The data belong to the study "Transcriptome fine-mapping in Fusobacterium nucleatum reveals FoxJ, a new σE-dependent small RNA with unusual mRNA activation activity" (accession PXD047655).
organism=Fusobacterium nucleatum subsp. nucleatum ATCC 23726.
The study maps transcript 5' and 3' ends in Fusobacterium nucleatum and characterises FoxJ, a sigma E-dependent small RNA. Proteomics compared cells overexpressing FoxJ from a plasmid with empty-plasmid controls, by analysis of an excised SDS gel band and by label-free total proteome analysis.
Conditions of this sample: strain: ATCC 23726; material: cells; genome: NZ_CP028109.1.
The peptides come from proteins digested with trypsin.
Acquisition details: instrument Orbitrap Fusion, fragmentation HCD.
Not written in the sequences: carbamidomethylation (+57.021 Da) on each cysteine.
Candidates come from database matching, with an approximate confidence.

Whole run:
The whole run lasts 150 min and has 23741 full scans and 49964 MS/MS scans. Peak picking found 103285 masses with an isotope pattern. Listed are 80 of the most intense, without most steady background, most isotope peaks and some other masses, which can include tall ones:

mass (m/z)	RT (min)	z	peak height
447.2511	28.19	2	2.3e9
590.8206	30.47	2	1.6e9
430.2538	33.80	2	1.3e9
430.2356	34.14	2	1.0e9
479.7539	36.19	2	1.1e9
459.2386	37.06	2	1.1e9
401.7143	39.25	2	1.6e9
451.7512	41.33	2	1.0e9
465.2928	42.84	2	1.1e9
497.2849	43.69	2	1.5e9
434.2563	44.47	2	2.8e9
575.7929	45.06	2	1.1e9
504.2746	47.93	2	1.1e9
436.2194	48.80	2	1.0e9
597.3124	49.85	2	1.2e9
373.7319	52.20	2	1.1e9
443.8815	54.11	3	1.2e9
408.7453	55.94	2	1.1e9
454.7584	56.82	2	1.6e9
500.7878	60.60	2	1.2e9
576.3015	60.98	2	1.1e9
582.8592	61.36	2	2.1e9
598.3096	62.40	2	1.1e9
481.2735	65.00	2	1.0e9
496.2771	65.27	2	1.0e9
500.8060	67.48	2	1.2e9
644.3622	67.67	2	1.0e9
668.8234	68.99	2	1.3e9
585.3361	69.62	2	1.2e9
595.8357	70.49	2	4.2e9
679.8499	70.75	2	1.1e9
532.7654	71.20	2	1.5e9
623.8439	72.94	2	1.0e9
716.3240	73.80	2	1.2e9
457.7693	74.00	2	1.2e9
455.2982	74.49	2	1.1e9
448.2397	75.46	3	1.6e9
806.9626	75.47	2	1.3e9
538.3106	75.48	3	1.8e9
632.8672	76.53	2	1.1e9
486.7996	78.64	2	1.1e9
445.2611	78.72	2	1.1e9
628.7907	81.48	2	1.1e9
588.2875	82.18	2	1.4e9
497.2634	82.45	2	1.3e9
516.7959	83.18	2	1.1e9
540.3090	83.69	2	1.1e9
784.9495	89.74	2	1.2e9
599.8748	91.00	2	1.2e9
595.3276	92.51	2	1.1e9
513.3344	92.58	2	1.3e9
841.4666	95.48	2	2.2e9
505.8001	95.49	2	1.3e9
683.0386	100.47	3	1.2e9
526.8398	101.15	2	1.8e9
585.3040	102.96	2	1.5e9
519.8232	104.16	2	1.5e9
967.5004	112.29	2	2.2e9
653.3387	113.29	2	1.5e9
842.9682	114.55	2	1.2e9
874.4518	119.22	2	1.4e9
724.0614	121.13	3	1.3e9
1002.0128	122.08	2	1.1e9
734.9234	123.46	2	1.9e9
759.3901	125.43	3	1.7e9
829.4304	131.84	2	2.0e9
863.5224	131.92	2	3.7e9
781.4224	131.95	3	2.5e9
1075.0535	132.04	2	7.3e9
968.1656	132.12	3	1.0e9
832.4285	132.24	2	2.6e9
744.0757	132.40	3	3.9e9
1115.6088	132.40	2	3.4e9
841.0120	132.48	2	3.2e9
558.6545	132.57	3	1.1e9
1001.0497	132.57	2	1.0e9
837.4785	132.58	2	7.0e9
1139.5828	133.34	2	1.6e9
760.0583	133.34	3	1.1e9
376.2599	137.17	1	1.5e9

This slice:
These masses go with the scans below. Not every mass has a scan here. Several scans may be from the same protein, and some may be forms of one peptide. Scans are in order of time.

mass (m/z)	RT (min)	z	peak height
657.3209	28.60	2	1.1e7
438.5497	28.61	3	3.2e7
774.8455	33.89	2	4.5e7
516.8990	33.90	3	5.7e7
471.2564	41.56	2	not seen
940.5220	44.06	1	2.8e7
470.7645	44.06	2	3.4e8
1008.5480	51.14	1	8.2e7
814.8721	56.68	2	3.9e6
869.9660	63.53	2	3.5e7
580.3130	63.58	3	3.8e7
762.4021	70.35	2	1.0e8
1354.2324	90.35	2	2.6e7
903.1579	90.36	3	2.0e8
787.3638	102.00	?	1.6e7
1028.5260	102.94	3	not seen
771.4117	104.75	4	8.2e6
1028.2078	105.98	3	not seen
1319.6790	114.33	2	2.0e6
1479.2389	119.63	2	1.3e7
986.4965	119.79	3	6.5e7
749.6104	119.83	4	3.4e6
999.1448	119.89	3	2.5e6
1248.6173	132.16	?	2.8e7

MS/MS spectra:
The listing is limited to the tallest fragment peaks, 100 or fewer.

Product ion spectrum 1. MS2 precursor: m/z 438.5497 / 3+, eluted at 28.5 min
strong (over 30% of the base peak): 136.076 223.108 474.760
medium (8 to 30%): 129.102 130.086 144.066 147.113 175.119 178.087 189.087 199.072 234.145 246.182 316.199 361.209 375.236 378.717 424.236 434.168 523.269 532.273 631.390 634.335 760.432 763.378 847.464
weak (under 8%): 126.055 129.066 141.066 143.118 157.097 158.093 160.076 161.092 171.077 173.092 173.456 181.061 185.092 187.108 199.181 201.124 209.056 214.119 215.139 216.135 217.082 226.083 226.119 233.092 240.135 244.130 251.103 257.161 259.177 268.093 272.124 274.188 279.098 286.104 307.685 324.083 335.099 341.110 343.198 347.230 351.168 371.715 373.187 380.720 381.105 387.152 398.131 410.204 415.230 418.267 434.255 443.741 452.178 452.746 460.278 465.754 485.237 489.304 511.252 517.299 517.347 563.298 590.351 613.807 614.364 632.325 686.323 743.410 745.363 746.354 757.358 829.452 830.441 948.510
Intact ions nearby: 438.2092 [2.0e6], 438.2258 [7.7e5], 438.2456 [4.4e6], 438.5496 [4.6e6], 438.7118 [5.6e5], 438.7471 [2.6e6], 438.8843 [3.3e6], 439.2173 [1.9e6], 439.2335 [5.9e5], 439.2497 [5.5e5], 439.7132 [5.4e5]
Ions assigned: y1 +R (175.119), y2 +V (274.188), y3 +T (375.236), y4 +K[+14.0157] (517.347), y4++ (259.177), y5 +N (631.390), y5++ (316.199), y6 +E (760.432), y6++ (380.720), y7 +S (847.464), y7++ (424.236), y8 +T (948.510), y8++ (474.760), y9++ +D (532.273), y10++ +Y (613.807), b2 +SY (251.103), y1-NH3 (158.093), y2-NH3 (257.161), y5-NH3 (614.364), y5-NH3++ (307.685), y6-NH3 (743.410), y6-H2O++ (371.715), y7-H2O (829.452), y7-NH3 (830.441), y7-H2O++ (415.230), y8-H2O++ (465.754), y9-H2O++ (523.269), b2-H2O (233.092), a2 (223.108), int TS-CO (161.092), int TS-H2O (171.077), int TS (189.087), int DT-H2O (199.072), int TV (201.124), int DT (217.082), int YD (279.098), Y immonium (136.076)
Top candidate: SYDTSENK[+14.0157]TVR
Confidence in the match: 0.90
Alternative assignments: none

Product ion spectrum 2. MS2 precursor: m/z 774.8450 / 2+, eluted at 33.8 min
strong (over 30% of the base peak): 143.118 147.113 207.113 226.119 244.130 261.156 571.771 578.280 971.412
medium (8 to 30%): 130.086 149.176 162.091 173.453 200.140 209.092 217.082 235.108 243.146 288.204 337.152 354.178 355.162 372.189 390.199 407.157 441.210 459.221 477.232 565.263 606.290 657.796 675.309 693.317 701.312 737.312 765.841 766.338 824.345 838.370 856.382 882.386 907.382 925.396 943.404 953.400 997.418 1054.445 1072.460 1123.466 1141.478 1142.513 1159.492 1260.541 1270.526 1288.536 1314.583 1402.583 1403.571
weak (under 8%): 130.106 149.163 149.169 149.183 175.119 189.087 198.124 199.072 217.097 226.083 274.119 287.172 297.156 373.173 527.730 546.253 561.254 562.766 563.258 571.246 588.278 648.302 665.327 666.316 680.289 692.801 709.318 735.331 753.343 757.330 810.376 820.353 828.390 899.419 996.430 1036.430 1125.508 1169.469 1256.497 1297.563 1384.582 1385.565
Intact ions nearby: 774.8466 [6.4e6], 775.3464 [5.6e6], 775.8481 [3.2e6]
Ions assigned: y1 +K (147.113), y2 +N (261.156), y3 +E (390.199), y4 +S (477.232), y5 +T (578.280), y8 +SYD (943.404), y10++ +GK[+14.0157] (571.771), y12 +GD (1314.583), y12++ (657.796), y13++ +S (701.312), b2 +FS (235.108), b4 +GD (407.157), b6 +GK[+14.0157] (606.290), b7 +S (693.317), b8 +Y (856.382), b9 +D (971.412), b10 +T (1072.460), b11 +S (1159.492), b12 +E (1288.536), b13 +N (1402.583), y1-NH3 (130.086), y2-H2O (243.146), y2-NH3 (244.130), y3-H2O (372.189), y3-NH3 (373.173), y4-H2O (459.221), y5-NH3 (561.254), y8-H2O (925.396), y10-NH3 (1125.508), y10-H2O++ (562.766), y10-NH3++ (563.258), y12-NH3 (1297.563), y13-NH3++ (692.801), b2-H2O (217.097), b3-H2O (274.119), b6-H2O (588.278), b7-H2O (675.309), b8-H2O (838.370), b9-H2O (953.400), b10-H2O (1054.445), b10-H2O++ (527.730), b11-H2O (1141.478), b11-H2O++ (571.246), b12-H2O (1270.526), a2 (207.113), a7 (665.327), a8 (828.390), a12 (1260.541), precursor-H2O++ (765.841), precursor-NH3++ (766.338), int TS (189.087), int DT-H2O (199.072), int GK[+14.0157] (200.140), int DT (217.082), int GK[+14.0157]S (287.172)
Top candidate: FSGDGK[+14.0157]SYDTSENK
Confidence in the match: 0.90
Alternative assignments: none

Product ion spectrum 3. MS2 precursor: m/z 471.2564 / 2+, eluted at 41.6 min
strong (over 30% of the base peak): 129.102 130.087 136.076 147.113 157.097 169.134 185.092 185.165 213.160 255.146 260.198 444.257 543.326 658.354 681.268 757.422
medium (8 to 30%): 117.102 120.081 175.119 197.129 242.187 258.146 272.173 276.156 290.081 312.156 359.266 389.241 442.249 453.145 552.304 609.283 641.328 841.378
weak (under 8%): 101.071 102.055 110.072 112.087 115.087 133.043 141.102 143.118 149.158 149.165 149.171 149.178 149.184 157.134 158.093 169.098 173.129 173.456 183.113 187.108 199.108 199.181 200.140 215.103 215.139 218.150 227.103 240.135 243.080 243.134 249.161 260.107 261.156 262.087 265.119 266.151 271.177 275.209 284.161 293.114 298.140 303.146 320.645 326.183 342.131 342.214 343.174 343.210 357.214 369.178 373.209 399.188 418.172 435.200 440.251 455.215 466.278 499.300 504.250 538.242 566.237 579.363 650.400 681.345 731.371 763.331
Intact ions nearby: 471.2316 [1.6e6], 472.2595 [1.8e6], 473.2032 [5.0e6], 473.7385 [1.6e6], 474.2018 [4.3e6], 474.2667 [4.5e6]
Ions assigned: y1 +R (175.119), y2 +P (272.173), y3 +A (343.210), y4 +T (444.257), y5 +V (543.326), y6 +N[+0.9840] (658.354), y7 +V (757.422), b2 +SP (185.092), b3 +V (284.161), b4 +N[+0.9840] (399.188), y1-NH3 (158.093), y2-NH3 (255.146), y3-NH3 (326.183), y6-NH3 (641.328), b3-H2O (266.151), a2 (157.097), int PVN[+0.9840] (312.156), R-NH3 immonium (112.087)
Top candidate: SPVN[+0.9840]VTAPR
Confidence in the match: 0.99
Alternative assignments: none

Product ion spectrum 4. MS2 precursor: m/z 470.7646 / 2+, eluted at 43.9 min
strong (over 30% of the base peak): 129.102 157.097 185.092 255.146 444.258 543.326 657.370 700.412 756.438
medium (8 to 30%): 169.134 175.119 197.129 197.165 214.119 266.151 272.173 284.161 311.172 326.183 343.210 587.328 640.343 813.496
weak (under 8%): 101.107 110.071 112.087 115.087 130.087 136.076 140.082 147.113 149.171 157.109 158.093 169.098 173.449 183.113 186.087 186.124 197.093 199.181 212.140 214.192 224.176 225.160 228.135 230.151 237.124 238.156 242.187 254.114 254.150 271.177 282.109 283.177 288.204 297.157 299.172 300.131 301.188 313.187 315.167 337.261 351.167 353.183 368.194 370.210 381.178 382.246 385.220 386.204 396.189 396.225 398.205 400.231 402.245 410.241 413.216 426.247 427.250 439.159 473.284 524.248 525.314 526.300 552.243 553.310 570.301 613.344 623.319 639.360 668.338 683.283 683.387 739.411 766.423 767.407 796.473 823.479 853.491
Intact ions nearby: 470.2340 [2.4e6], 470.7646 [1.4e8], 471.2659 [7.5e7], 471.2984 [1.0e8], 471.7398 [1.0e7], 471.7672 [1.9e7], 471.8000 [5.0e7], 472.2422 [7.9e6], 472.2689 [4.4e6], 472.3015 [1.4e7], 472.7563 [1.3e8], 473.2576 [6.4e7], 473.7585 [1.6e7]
Compared with scan 3, the neutral mass is about 0.98 Da lighter. Recurring here: scan 3's b2, b3, y1, y2, y3, y4 and y5. Moved by the same mass: scan 3's b4 to 398.205, y6 to 657.370, y7 to 756.438.
Ions assigned: y1 +R (175.119), y2 +P (272.173), y3 +A (343.210), y4 +T (444.258), y5 +V (543.326), y6 +N (657.370), y7 +V (756.438), y8 +P (853.491), y8++ (427.250), b2 +SP (185.092), b3 +V (284.161), b4 +N (398.205), y1-H2O (157.109), y1-NH3 (158.093), y2-NH3 (255.146), y3-NH3 (326.183), y4-H2O (426.247), y4-NH3++ (214.119), y5-H2O (525.314), y5-NH3 (526.300), y6-H2O (639.360), y6-NH3 (640.343), y7-NH3 (739.411), y7-NH3++ (370.210), b3-H2O (266.151), b4-NH3 (381.178), a2 (157.097), int AP (169.098), int PV-CO (169.134), int PV (197.129), int NVT-H2O (297.157), int PVN (311.172), int VNV (313.187), int NVT (315.167), int NVTA (386.204), int PVNV (410.241), R-NH3 immonium (112.087)
Top candidate: SPVNVTAPR
Confidence in the match: 0.99
Alternative assignments: none

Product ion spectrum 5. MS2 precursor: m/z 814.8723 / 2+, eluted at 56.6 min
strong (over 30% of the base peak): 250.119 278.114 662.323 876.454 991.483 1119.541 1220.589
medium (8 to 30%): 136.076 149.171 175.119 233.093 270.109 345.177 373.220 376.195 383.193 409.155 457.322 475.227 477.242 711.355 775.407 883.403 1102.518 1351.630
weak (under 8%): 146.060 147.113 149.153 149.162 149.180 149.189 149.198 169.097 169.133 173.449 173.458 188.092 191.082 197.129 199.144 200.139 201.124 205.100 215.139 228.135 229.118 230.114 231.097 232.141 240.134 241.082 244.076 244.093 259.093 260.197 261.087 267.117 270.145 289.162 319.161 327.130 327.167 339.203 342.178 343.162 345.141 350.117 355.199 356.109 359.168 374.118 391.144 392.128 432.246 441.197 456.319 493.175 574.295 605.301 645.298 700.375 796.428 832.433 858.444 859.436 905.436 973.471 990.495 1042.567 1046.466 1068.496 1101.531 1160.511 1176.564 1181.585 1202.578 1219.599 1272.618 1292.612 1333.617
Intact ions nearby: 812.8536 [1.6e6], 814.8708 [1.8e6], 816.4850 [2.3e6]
Ions assigned: y1 +R (175.119), y2 +G (232.141), y3 +G (289.162), y4 +S (376.195), y5 +T (477.242), y6 +Q (605.301), y7 +G (662.323), y8 +L (775.407), y9 +T (876.454), y10 +N[+0.9840] (991.483), y11 +Q (1119.541), y12 +T (1220.589), y13 +M (1351.630), b2 +NY (278.114), b3 +M (409.155), y4-NH3 (359.168), y7-NH3 (645.298), y9-H2O (858.444), y9-NH3 (859.436), y10-H2O (973.471), y11-H2O (1101.531), y11-NH3 (1102.518), y12-H2O (1202.578), y13-H2O (1333.617), b2-NH3 (261.087), b3-H2O (391.144), b3-NH3 (392.128), b4-NH3 (493.175), a2 (250.119), int TL-H2O (197.129), int TL (215.139), int TQ (230.114), int QN[+0.9840] (244.093), int TQN[+0.9840]-H2O (327.130), int TQN[+0.9840] (345.141), Y immonium (136.076)
Top candidate: NYMTQN[+0.9840]TLGQTSGGR
Confidence in the match: 0.99
Alternative assignments: none

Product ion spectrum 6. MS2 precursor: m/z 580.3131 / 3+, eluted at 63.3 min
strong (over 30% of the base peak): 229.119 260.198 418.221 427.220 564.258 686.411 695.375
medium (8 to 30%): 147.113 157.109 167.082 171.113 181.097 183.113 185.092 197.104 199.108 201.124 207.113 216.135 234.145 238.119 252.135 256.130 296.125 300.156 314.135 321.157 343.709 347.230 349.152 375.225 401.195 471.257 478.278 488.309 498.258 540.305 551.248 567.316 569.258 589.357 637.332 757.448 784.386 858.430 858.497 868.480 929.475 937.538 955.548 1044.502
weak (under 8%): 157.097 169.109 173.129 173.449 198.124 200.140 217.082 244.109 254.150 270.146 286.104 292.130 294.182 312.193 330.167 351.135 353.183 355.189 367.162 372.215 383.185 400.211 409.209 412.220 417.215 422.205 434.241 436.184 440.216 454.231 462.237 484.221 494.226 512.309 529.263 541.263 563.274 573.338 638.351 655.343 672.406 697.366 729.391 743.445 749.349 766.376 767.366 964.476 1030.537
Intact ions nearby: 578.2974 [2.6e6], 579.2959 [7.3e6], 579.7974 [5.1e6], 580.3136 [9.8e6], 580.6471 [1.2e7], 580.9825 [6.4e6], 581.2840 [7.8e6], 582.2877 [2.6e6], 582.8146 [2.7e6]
Ions assigned: y1 +K (147.113), y2 +I (260.198), y3 +D (375.225), y4 +I (488.309), y5 +T (589.357), y6 +P (686.411), y6++ (343.709), y7 +A (757.448), y8 +T (858.497), y9 +P (955.548), y9++ (478.278), b2 +SK (216.135), b3++ +P (157.097), b5 +SA (471.257), b7 +PS (655.343), b8 +E (784.386), y9-H2O (937.538), b2-H2O (198.124), b2-NH3 (199.108), b5-NH3 (454.231), b7-H2O (637.332), b8-H2O (766.376), b8-NH3 (767.366), b10-H2O (964.476), int PSA-H2O (238.119), int PTA-H2O (252.135), int PSA (256.130), int PTA (270.146), int PTI-H2O (294.182), int PSE-H2O (296.125), int PTI (312.193), int PSE (314.135), int TID (330.167), int PSAP (353.183), int PTID (427.220), int PSAPS (440.216), int PTIDI (540.305), int PSAPSE (569.258)
Top candidate: SKPSAPSEPTAPTIDIK
Confidence in the match: 0.99
Alternative assignments: none

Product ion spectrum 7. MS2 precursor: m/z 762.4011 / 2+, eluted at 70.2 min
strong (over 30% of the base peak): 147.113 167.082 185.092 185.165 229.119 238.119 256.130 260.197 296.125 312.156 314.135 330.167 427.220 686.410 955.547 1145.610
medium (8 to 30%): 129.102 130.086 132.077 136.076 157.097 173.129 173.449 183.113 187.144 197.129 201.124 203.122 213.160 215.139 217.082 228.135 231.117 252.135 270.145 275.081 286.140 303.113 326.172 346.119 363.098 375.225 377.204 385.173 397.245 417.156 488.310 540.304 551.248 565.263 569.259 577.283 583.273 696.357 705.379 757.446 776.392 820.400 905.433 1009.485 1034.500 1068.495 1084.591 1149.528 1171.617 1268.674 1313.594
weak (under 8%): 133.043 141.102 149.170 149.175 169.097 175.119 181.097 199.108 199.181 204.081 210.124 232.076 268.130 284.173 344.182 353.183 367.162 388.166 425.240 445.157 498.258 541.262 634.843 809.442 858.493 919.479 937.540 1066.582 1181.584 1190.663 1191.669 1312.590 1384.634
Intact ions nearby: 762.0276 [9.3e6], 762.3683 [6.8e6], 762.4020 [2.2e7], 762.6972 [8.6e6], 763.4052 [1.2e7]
Against scan 6, the neutral mass is about 215.13 Da lighter. The peaks in common include that scan's y1, y2, y3, y4, y6, y7, y8 and y9. Moved by the same mass: scan 6's b5 to 256.130 (b3 here), b8 to 569.259 (b6 here).
Ions assigned: y1 +K (147.113), y2 +I (260.197), y3 +D (375.225), y4 +I (488.310), y6 +PT (686.410), y7 +A (757.446), y8 +T (858.493), y9 +P (955.547), y10 +E (1084.591), y11 +S (1171.617), y12 +P (1268.674), y12++ (634.843), b2 +PS (185.092), b3 +A (256.130), b4 +P (353.183), b6 +SE (569.259), y1-H2O (129.102), y1-NH3 (130.086), y9-H2O (937.540), y10-H2O (1066.582), b2-H2O (167.082), b3-H2O (238.119), b6-H2O (551.248), a2 (157.097), a3 (228.135), a6 (541.262), int PTA-H2O (252.135), int PTA (270.145), int PSE-H2O (296.125), int TID-H2O (312.156), int PSE (314.135), int TID (330.167), int APSE (385.173), int PTID (427.220), int PTIDI (540.304), int PSEPTA (583.273)
Top candidate: PSAPSEPTAPTIDIK
Confidence in the match: 0.99
Alternative assignments: none

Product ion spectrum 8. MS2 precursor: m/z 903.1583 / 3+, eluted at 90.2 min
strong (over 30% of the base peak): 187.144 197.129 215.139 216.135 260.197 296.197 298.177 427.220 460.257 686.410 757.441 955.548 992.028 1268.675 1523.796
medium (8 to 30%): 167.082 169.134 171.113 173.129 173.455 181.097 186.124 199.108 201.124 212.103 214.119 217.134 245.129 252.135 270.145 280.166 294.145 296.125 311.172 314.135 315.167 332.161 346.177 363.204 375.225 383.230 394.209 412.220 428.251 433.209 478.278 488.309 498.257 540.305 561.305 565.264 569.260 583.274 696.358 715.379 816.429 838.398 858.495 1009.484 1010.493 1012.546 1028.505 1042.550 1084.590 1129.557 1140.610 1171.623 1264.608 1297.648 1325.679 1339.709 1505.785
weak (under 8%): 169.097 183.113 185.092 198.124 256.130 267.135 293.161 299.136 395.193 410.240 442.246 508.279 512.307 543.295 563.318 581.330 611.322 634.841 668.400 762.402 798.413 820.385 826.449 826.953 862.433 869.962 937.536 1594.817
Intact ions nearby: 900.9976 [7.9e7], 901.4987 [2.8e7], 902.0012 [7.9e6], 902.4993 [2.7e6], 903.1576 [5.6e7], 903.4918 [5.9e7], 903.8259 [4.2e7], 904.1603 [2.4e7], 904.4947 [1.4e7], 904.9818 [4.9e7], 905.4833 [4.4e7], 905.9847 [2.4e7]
Against scan 6, this peptide measures about 968.54 Da heavier. Recurring here: that scan's y2, y3, y4, y6, y7, y8, y9 and y9++.
Ions assigned: y2 +IK (260.197), y3 +D (375.225), y4 +I (488.309), y6 +PT (686.410), y7 +A (757.441), y8 +T (858.495), y9 +P (955.548), y9++ (478.278), y10 +E (1084.590), y11 +S (1171.623), y12 +P (1268.675), y12++ (634.841), y13 +A (1339.709), y15 +PS (1523.796), y15++ (762.402), y16++ +K (826.449), y17++ +S (869.962), y19++ +PF (992.028), y20++ +T (1042.550), y22++ +PV (1140.610), b2 +IT (215.139), b4 +VN (428.251), y6-H2O (668.400), y9-H2O (937.536), y15-H2O (1505.785), b2-H2O (197.129), b3-H2O (296.197), b4-H2O (410.240), b5-NH3 (508.279), a2 (187.144), int PS-H2O (167.082), int AP (169.097), int TP-CO (171.113), int TV-CO (173.129), int TP-H2O (181.097), int TV-H2O (183.113), int PS (185.092), int VN-CO (186.124), int SK-H2O (198.124), int TP (199.108), int TV (201.124), int NP (212.103), int VN (214.119), int SK (216.135), int PF-CO (217.134), int PF (245.129), int PTA-H2O (252.135), int PSA (256.130), int PTA (270.145), int PVT-H2O (280.166), int PSE-H2O (296.125), int PVT (298.177), int VNP (311.172), int PSE (314.135), int TVN (315.167), int PFS (332.161), int TPF (346.177), int FSK (363.204), int APTI (383.230), int TVNP (412.220), int PTID (427.220), int TPFS (433.209), int PFSK (460.257), int PTIDI (540.305), int PSAPSE (569.260), int PTAPTI (581.330), int PSEPTA (583.274), y16++ isotope (826.953)
Top candidate: ITVNPVTPFSKPSAPSEPTAPTIDIK
Confidence in the match: 0.99
Alternative assignments: none

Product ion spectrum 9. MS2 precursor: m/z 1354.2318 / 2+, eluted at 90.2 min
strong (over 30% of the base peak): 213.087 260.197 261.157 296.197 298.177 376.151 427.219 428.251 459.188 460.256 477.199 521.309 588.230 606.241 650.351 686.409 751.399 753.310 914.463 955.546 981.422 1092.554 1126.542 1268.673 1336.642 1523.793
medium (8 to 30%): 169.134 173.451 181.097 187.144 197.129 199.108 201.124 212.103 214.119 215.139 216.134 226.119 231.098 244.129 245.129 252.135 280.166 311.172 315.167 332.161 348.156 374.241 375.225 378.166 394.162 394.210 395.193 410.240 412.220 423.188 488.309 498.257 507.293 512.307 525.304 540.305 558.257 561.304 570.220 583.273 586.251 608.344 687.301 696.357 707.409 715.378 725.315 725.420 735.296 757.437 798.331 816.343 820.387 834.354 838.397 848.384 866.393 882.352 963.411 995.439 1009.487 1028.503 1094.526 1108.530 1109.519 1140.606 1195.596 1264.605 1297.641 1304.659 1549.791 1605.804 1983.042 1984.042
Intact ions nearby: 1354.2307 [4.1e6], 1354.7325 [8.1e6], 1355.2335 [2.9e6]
Same neutral mass as scan 8, at another charge and at about the same time. Shared peaks include scan 8's y2, y3, y4, y6, y9, y12, y15 and y22++.
Ions assigned: y2 +IK (260.197), y3 +D (375.225), y4 +I (488.309), y6 +PT (686.409), y9 +PTA (955.546), y12 +PSE (1268.673), y15 +PSA (1523.793), y19 (1983.042), y22++ +PVT (1140.606), b2 +IT (215.139), b4 +VN (428.251), b5 +P (525.304), b7 +VT (725.420), b2-H2O (197.129), b3-H2O (296.197), b4-H2O (410.240), b5-H2O (507.293), b7-H2O (707.409), a2 (187.144), int PVT-H2O (280.166), int PVT (298.177), int VNP (311.172), int TVN (315.167), int PFS (332.161), int TVNP (412.220), int PTID (427.219), int PFSK (460.256), int PTIDI (540.305), int PSEPTA (583.273), y19 isotope (1984.042)
Top candidate: ITVNPVTPFSKPSAPSEPTAPTIDIK
Confidence in the match: 0.90
Alternative assignments: none

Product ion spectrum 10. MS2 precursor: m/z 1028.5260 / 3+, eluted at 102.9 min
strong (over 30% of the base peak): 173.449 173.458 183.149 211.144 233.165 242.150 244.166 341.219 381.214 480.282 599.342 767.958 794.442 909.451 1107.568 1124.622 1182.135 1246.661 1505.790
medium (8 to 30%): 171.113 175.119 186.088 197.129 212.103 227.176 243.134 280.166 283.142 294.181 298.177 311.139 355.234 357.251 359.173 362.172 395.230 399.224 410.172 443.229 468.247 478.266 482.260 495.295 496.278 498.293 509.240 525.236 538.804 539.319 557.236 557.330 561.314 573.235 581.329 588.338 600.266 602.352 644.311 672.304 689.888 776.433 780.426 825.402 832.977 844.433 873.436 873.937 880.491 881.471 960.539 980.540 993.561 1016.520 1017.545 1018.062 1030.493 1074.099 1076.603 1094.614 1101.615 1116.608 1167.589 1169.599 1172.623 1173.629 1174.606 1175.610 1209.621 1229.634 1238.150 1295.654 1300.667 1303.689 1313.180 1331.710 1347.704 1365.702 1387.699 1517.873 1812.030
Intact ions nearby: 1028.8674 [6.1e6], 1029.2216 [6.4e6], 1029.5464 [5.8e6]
Ions assigned: y1 +R (175.119), y14++ (767.958), y17++ +QQE (960.539), y18++ +N (1017.545), y19++ +L (1074.099), y20++ +T (1124.622), y21++ +N[+0.9840] (1182.135), y22++ +E (1246.661), y24++ +GL (1331.710), y14-NH3 (1517.873), y21-NH3++ (1173.629), y22-NH3++ (1238.150)
Top candidate: GSNYGLEN[+0.9840]TLNQQEPIVQIELGASVRPR
Confidence in the match: 0.90
Alternative assignments: none

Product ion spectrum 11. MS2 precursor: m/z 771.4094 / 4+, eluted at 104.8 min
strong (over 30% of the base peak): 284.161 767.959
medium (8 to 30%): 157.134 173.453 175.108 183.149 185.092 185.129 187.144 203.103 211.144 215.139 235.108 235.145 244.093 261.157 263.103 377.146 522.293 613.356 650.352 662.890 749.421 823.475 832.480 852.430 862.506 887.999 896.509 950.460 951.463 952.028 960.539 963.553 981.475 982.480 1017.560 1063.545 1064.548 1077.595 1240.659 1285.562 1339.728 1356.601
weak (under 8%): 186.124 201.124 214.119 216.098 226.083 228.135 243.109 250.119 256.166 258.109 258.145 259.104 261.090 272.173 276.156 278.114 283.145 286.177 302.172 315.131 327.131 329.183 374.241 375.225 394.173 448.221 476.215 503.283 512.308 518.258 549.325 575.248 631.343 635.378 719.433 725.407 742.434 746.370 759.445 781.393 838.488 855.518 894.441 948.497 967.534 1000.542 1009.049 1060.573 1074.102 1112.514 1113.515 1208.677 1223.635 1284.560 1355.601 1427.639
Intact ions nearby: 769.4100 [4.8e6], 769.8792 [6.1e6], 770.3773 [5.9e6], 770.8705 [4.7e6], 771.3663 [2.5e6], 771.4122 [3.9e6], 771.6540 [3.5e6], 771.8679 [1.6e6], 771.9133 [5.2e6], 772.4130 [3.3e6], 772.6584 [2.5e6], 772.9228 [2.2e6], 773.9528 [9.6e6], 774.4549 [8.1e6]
Compared with scan 10, this peptide measures about 0.95 Da lighter. Shared peaks include scan 10's y14++, y17++, y18++ and y19++.
Ions assigned: y2 +PR (272.173), y7 (742.434), y8 +L (855.518), y10++ +IE (549.325), y11++ +Q (613.356), y12++ +V (662.890), y13++ +I (719.433), y14++ +P (767.959), y14+++ (512.308), y15++ +E (832.480), y16++ +Q (896.509), y17++ +Q (960.539), y18++ +N (1017.560), y19++ +L (1074.102), b3 +GSN (259.104), y7-NH3 (725.407), y8-NH3 (838.488), y9-NH3 (967.534), y11-NH3 (1208.677), y14-NH3++ (759.445), y15-H2O++ (823.475), y16-NH3++ (887.999), y17-NH3++ (952.028), y18-NH3++ (1009.049), b6-NH3 (575.248), int GAS (216.098), int ASV (258.145), int NTL (329.183), int NYGL (448.221)
Top candidate: GSNYGLENTLNQQEPIVQIELGASVRPR
Confidence in the match: 0.90
Alternative assignments: none

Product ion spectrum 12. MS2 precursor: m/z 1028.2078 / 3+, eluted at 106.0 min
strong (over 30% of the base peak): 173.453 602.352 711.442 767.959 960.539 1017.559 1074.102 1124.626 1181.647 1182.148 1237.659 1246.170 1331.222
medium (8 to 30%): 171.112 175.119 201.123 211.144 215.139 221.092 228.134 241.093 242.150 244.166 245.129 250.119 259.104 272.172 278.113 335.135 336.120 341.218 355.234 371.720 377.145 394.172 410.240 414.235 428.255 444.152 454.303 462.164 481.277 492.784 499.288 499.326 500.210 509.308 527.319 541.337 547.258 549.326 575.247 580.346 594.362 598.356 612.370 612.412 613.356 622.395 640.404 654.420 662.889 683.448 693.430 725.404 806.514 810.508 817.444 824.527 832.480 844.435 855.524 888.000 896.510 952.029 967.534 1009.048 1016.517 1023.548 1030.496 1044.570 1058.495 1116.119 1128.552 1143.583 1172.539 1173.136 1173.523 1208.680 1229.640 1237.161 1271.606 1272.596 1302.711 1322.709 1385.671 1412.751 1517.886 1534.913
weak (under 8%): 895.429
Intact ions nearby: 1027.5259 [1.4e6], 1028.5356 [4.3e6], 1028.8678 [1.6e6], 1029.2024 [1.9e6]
The same neutral mass as scan 11, at another charge. The peaks in common include scan 11's y11++, y12++, y14++, y15++, y16++, y17++, y18++ and y19++.
Ions assigned: y1 +R (175.119), y2 +P (272.172), y7++ (371.720), y8 +L (855.524), y9++ +E (492.784), y10++ +I (549.326), y11++ +Q (613.356), y12++ +V (662.889), y14 +PI (1534.913), y14++ (767.959), y15++ +E (832.480), y16++ +Q (896.510), y17++ +Q (960.539), y18++ +N (1017.559), y19++ +L (1074.102), y20++ +T (1124.626), y21++ +N (1181.647), y22++ +E (1246.170), y23++ +L (1302.711), y24++ +G (1331.222), y25++ +Y (1412.751), b3 +GSN (259.104), y7-NH3 (725.404), y9-NH3 (967.534), y11-NH3 (1208.680), y14-NH3 (1517.886), y16-NH3++ (888.000), y17-NH3++ (952.029), y18-NH3++ (1009.048), y20-NH3++ (1116.119), y21-NH3++ (1173.136), y22-H2O++ (1237.161), y22-NH3++ (1237.659), y24-NH3++ (1322.709), b3-H2O (241.093), b5-NH3 (462.164), b6-NH3 (575.247), int GL (171.112), int PI (211.144), int TL (215.139), int YG (221.092), int LN (228.134), int QI (242.150), int NY-CO (250.119), int NY (278.113), int NYG (335.135), int IVQ (341.218), int IVQI (454.303), int NQQE (500.210), y21++ isotope (1182.148)
Top candidate: GSNYGLENTLNQQEPIVQIELGASVRPR
Confidence in the match: 0.99
Alternative assignments: none

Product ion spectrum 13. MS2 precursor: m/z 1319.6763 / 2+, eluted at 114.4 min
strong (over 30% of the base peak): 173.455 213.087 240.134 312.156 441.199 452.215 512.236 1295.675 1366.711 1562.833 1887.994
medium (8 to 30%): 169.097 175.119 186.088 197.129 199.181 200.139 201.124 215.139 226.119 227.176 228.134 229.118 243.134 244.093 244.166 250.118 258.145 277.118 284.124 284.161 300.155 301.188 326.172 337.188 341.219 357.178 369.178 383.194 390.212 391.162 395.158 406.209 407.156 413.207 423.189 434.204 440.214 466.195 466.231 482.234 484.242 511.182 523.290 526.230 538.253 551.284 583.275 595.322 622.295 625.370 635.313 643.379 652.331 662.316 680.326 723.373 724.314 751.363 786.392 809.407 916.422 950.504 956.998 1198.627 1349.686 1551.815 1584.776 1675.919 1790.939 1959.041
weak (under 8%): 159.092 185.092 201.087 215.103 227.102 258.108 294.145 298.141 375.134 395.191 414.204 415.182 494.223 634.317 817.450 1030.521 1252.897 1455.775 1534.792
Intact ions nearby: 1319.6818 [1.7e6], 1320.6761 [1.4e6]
Ions assigned: y1 +R (175.119), y4 +GSY (482.234), y5 +L (595.322), y6 +Q (723.373), y8 +NI (950.504), y10 +TF (1198.627), y11 +P (1295.675), y12 +A (1366.711), y14 +PV (1562.833), y15 +L (1675.919), y16 +D (1790.939), y17 +P (1887.994), y18 +A (1959.041), b2 +PA (169.097), b3 +A (240.134), b4 +P (337.188), b5 +D (452.215), b6 +V (551.284), b7 +E (680.326), b8 +A (751.363), y12-NH3 (1349.686), b5-H2O (434.204), b7-H2O (662.316), a6 (523.290), a7 (652.331), int LGS (258.145), int APD (284.124), int EAP (298.141), int VEA (300.155), int PDV (312.156), int PDL (326.172), int APDV (383.194), int DVEA (415.182), int PDVE (441.199), int PDVEA (512.236)
Top candidate: PAAPDVEAPDLPVAPTFNIQLGSYR
Confidence in the match: 0.99
Alternative assignments: none

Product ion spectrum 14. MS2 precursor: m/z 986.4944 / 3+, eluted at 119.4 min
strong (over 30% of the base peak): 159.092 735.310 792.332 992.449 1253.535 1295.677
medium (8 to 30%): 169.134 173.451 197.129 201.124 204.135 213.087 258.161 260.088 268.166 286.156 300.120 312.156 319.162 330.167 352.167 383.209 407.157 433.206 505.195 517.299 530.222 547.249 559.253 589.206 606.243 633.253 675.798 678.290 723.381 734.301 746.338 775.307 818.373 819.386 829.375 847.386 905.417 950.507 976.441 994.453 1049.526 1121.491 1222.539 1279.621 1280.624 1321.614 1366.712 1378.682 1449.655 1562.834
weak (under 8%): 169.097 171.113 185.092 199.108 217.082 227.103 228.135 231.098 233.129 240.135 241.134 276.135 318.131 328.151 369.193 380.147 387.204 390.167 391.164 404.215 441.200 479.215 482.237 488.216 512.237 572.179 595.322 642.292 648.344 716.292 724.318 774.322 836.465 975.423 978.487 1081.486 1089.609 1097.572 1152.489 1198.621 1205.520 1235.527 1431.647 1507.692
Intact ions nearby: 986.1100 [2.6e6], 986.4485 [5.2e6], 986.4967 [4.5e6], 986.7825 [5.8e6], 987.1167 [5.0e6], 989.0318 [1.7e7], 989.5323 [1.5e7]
Against scan 13, this peptide measures about 319.12 Da heavier. The peaks in common include scan 13's y4, y5, y6, y8, y10, y11, y12 and y14. Shifted by that mass: that scan's b2 to 488.216 (b5 here), b3 to 559.253 (b6 here).
Ions assigned: y4 (482.237), y5 +L (595.322), y6 +Q (723.381), y7 +I (836.465), y8 +N (950.507), y9 +F (1097.572), y10 +T (1198.621), y11 +P (1295.677), y11++ (648.344), y12 +A (1366.712), y14 +PV (1562.834), b5 (488.216), b6 +A (559.253)
Top candidate: GFDPAAPDVEAPDLPVAPTFNIQLGSYR
Confidence in the match: 0.90
Alternative assignments: none
Another precursor seems to contribute: TPEYDQLFSGDPVWVTESIGGMNNDGK (3+, m/z 986.12): b2 (199.108), y2 (204.135), y3 (319.162), b3 (328.151), y4 (433.206), y5 (547.249), b5 (606.243), y6 (678.290), b6 (734.301), y7 (735.310), y8 (792.332), b7 (847.386), y9 (905.417), y10 (992.449), b8 (994.453), b9 (1081.486), y11 (1121.491), y12 (1222.539), b11 (1253.535), y13 (1321.614), b13 (1449.655), y14 (1507.692)

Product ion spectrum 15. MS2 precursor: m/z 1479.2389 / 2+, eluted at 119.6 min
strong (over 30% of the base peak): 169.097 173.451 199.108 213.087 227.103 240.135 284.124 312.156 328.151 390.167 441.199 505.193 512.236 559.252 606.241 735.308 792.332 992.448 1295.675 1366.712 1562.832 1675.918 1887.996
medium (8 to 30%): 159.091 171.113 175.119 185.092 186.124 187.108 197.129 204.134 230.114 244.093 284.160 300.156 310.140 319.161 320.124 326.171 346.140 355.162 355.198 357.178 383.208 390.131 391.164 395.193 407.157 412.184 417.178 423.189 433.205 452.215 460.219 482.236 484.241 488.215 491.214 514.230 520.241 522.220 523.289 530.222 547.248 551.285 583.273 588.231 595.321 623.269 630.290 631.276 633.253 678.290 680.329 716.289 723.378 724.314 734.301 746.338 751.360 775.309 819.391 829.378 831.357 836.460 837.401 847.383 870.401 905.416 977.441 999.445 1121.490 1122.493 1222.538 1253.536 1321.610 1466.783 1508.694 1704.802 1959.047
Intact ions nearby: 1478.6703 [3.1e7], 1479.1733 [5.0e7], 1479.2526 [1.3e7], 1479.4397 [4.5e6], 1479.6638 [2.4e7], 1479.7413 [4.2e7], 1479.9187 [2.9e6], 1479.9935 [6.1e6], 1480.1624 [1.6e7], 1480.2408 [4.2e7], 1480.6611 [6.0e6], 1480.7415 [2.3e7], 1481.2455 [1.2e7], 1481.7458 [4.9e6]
The same neutral mass as scan 14, at another charge and at about the same time. Shared peaks include that scan's b6, y4, y5, y6, y7, y11, y12 and y14.
Ions assigned: y1 +R (175.119), y4 +GSY (482.236), y5 +L (595.321), y6 +Q (723.378), y7 +I (836.460), y11 (1295.675), y12 +A (1366.712), y14 +PV (1562.832), y15 +L (1675.918), y17 +PD (1887.996), y18 +A (1959.047), b3 +GFD (320.124), b4 +P (417.178), b5 +A (488.215), b6 +A (559.252), b9 +PDV (870.401), b10 +E (999.445), a5 (460.219), int PAA (240.135), int DPA (284.124), int VEA (300.156), int PDV (312.156), int PDL (326.171), int DPAA (355.162), int PDVE (441.199), int PAAPD (452.215), int PDVEA (512.236), int PAAPDV (551.285)
Top candidate: GFDPAAPDVEAPDLPVAPTFNIQLGSYR
Confidence in the match: 0.99
Alternative assignments: none
Another precursor seems to contribute: TPEYDQLFSGDPVWVTESIGGMNNDGK (2+, m/z 1478.67): b2 (199.108), y2 (204.134), y3 (319.161), b3 (328.151), y4 (433.205), b4 (491.214), y5 (547.248), b5 (606.241), y6 (678.290), b6 (734.301), y7 (735.308), y8 (792.332), b7 (847.383), y9 (905.416), y10 (992.448), y11 (1121.490), y12 (1222.538), b11 (1253.536), y13 (1321.610)

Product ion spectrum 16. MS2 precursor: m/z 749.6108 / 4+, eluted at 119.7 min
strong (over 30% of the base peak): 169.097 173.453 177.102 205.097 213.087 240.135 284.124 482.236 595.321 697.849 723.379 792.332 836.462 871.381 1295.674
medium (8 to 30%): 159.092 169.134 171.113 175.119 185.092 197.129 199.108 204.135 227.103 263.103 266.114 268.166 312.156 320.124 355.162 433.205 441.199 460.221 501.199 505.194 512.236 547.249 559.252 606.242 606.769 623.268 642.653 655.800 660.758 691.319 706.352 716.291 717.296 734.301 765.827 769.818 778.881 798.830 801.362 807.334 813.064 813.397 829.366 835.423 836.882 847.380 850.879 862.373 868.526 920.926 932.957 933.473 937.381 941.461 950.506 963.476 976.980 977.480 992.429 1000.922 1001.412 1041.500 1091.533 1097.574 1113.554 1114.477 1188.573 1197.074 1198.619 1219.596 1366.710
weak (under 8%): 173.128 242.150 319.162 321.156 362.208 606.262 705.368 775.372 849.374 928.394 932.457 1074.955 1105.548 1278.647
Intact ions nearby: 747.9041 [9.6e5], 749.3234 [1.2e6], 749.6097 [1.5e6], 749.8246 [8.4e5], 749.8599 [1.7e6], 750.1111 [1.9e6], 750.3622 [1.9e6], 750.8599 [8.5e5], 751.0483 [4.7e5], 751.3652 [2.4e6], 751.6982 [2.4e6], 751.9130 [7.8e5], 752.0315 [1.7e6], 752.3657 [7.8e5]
Relative to scan 15, the neutral mass is about 37.95 Da heavier. Recurring here: scan 15's b6, y1, y4, y5, y6, y7, y11 and y12.
Ions assigned: y1 +R (175.119), y4 +GSY (482.236), y5 +L (595.321), y6 +Q (723.379), y7 +I (836.462), y8 +N (950.506), y9 +F (1097.574), y10 +T (1198.619), y11 +P (1295.674), y12 +A (1366.710), y17++ (963.476), b2 +GF (205.097), b3 +D (320.124), b6 +PAA (559.252), y2-NH3 (321.156), y6-H2O (705.368), y6-NH3 (706.352), y8-NH3 (933.473), y11-NH3 (1278.647), a2 (177.102), int PAA (240.135), int PVA (268.166), int DPA (284.124), int PDV (312.156), int DPAA (355.162), int PDVE (441.199), int PTFN (460.221), int PDVEA (512.236)
Top candidate: GFDPAAPDVEAPDLPVAPTFNIQLGSYR with a calcium ion in place of two protons (+37.947 Da); the site is not settled
Confidence in the match: 0.90
Alternative assignments: none

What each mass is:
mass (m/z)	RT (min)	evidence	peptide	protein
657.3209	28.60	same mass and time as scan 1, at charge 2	SYDTSENK[+14.0157]TVR	Autotransporter beta-domain protein (D5RDJ8)
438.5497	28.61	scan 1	SYDTSENK[+14.0157]TVR	Autotransporter beta-domain protein (D5RDJ8)
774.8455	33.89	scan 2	FSGDGK[+14.0157]SYDTSENK	Autotransporter beta-domain protein (D5RDJ8)
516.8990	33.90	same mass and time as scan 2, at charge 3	FSGDGK[+14.0157]SYDTSENK	Autotransporter beta-domain protein (D5RDJ8)
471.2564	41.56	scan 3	SPVN[+0.9840]VTAPR	Autotransporter beta-domain protein (D5RDJ8)
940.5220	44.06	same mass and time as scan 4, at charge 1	SPVNVTAPR	Autotransporter beta-domain protein (D5RDJ8)
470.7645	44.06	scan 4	SPVNVTAPR	Autotransporter beta-domain protein (D5RDJ8)
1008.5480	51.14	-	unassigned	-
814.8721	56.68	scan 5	NYMTQN[+0.9840]TLGQTSGGR	Autotransporter beta-domain protein (D5RDJ8)
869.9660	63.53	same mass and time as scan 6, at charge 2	SKPSAPSEPTAPTIDIK	Autotransporter beta-domain protein (D5RDJ8)
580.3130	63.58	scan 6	SKPSAPSEPTAPTIDIK	Autotransporter beta-domain protein (D5RDJ8)
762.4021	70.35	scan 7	PSAPSEPTAPTIDIK	Autotransporter beta-domain protein (D5RDJ8)
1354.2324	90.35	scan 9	ITVNPVTPFSKPSAPSEPTAPTIDIK	Autotransporter beta-domain protein (D5RDJ8)
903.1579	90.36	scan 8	ITVNPVTPFSKPSAPSEPTAPTIDIK	Autotransporter beta-domain protein (D5RDJ8)
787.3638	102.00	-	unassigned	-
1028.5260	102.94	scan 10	GSNYGLEN[+0.9840]TLNQQEPIVQIELGASVRPR	Autotransporter beta-domain protein (D5RDJ8)
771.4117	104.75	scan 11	GSNYGLENTLNQQEPIVQIELGASVRPR	Autotransporter beta-domain protein (D5RDJ8)
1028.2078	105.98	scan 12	GSNYGLENTLNQQEPIVQIELGASVRPR	Autotransporter beta-domain protein (D5RDJ8)
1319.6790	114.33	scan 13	PAAPDVEAPDLPVAPTFNIQLGSYR	Autotransporter beta-domain protein (D5RDJ8)
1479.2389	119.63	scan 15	GFDPAAPDVEAPDLPVAPTFNIQLGSYR	Autotransporter beta-domain protein (D5RDJ8)
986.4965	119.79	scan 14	GFDPAAPDVEAPDLPVAPTFNIQLGSYR	Autotransporter beta-domain protein (D5RDJ8)
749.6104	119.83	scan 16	GFDPAAPDVEAPDLPVAPTFNIQLGSYR plus a calcium ion in place of two protons (+37.947 Da), site not determined	Autotransporter beta-domain protein (D5RDJ8)
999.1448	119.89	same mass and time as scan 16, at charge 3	GFDPAAPDVEAPDLPVAPTFNIQLGSYR, carrying a calcium ion in place of two protons (+37.947 Da) at an undetermined site	Autotransporter beta-domain protein (D5RDJ8)
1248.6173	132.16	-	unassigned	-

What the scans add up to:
- Scans 1, 2, 3, 4, 5, 6, 7, 8, 9, 10, 11, 12, 13, 14, 15 and 16: 10 peptides of Autotransporter beta-domain protein (HMPREF0397_1283, D5RDJ8). These scans cover residues 173-200 and 205-299 of its 2368 residues.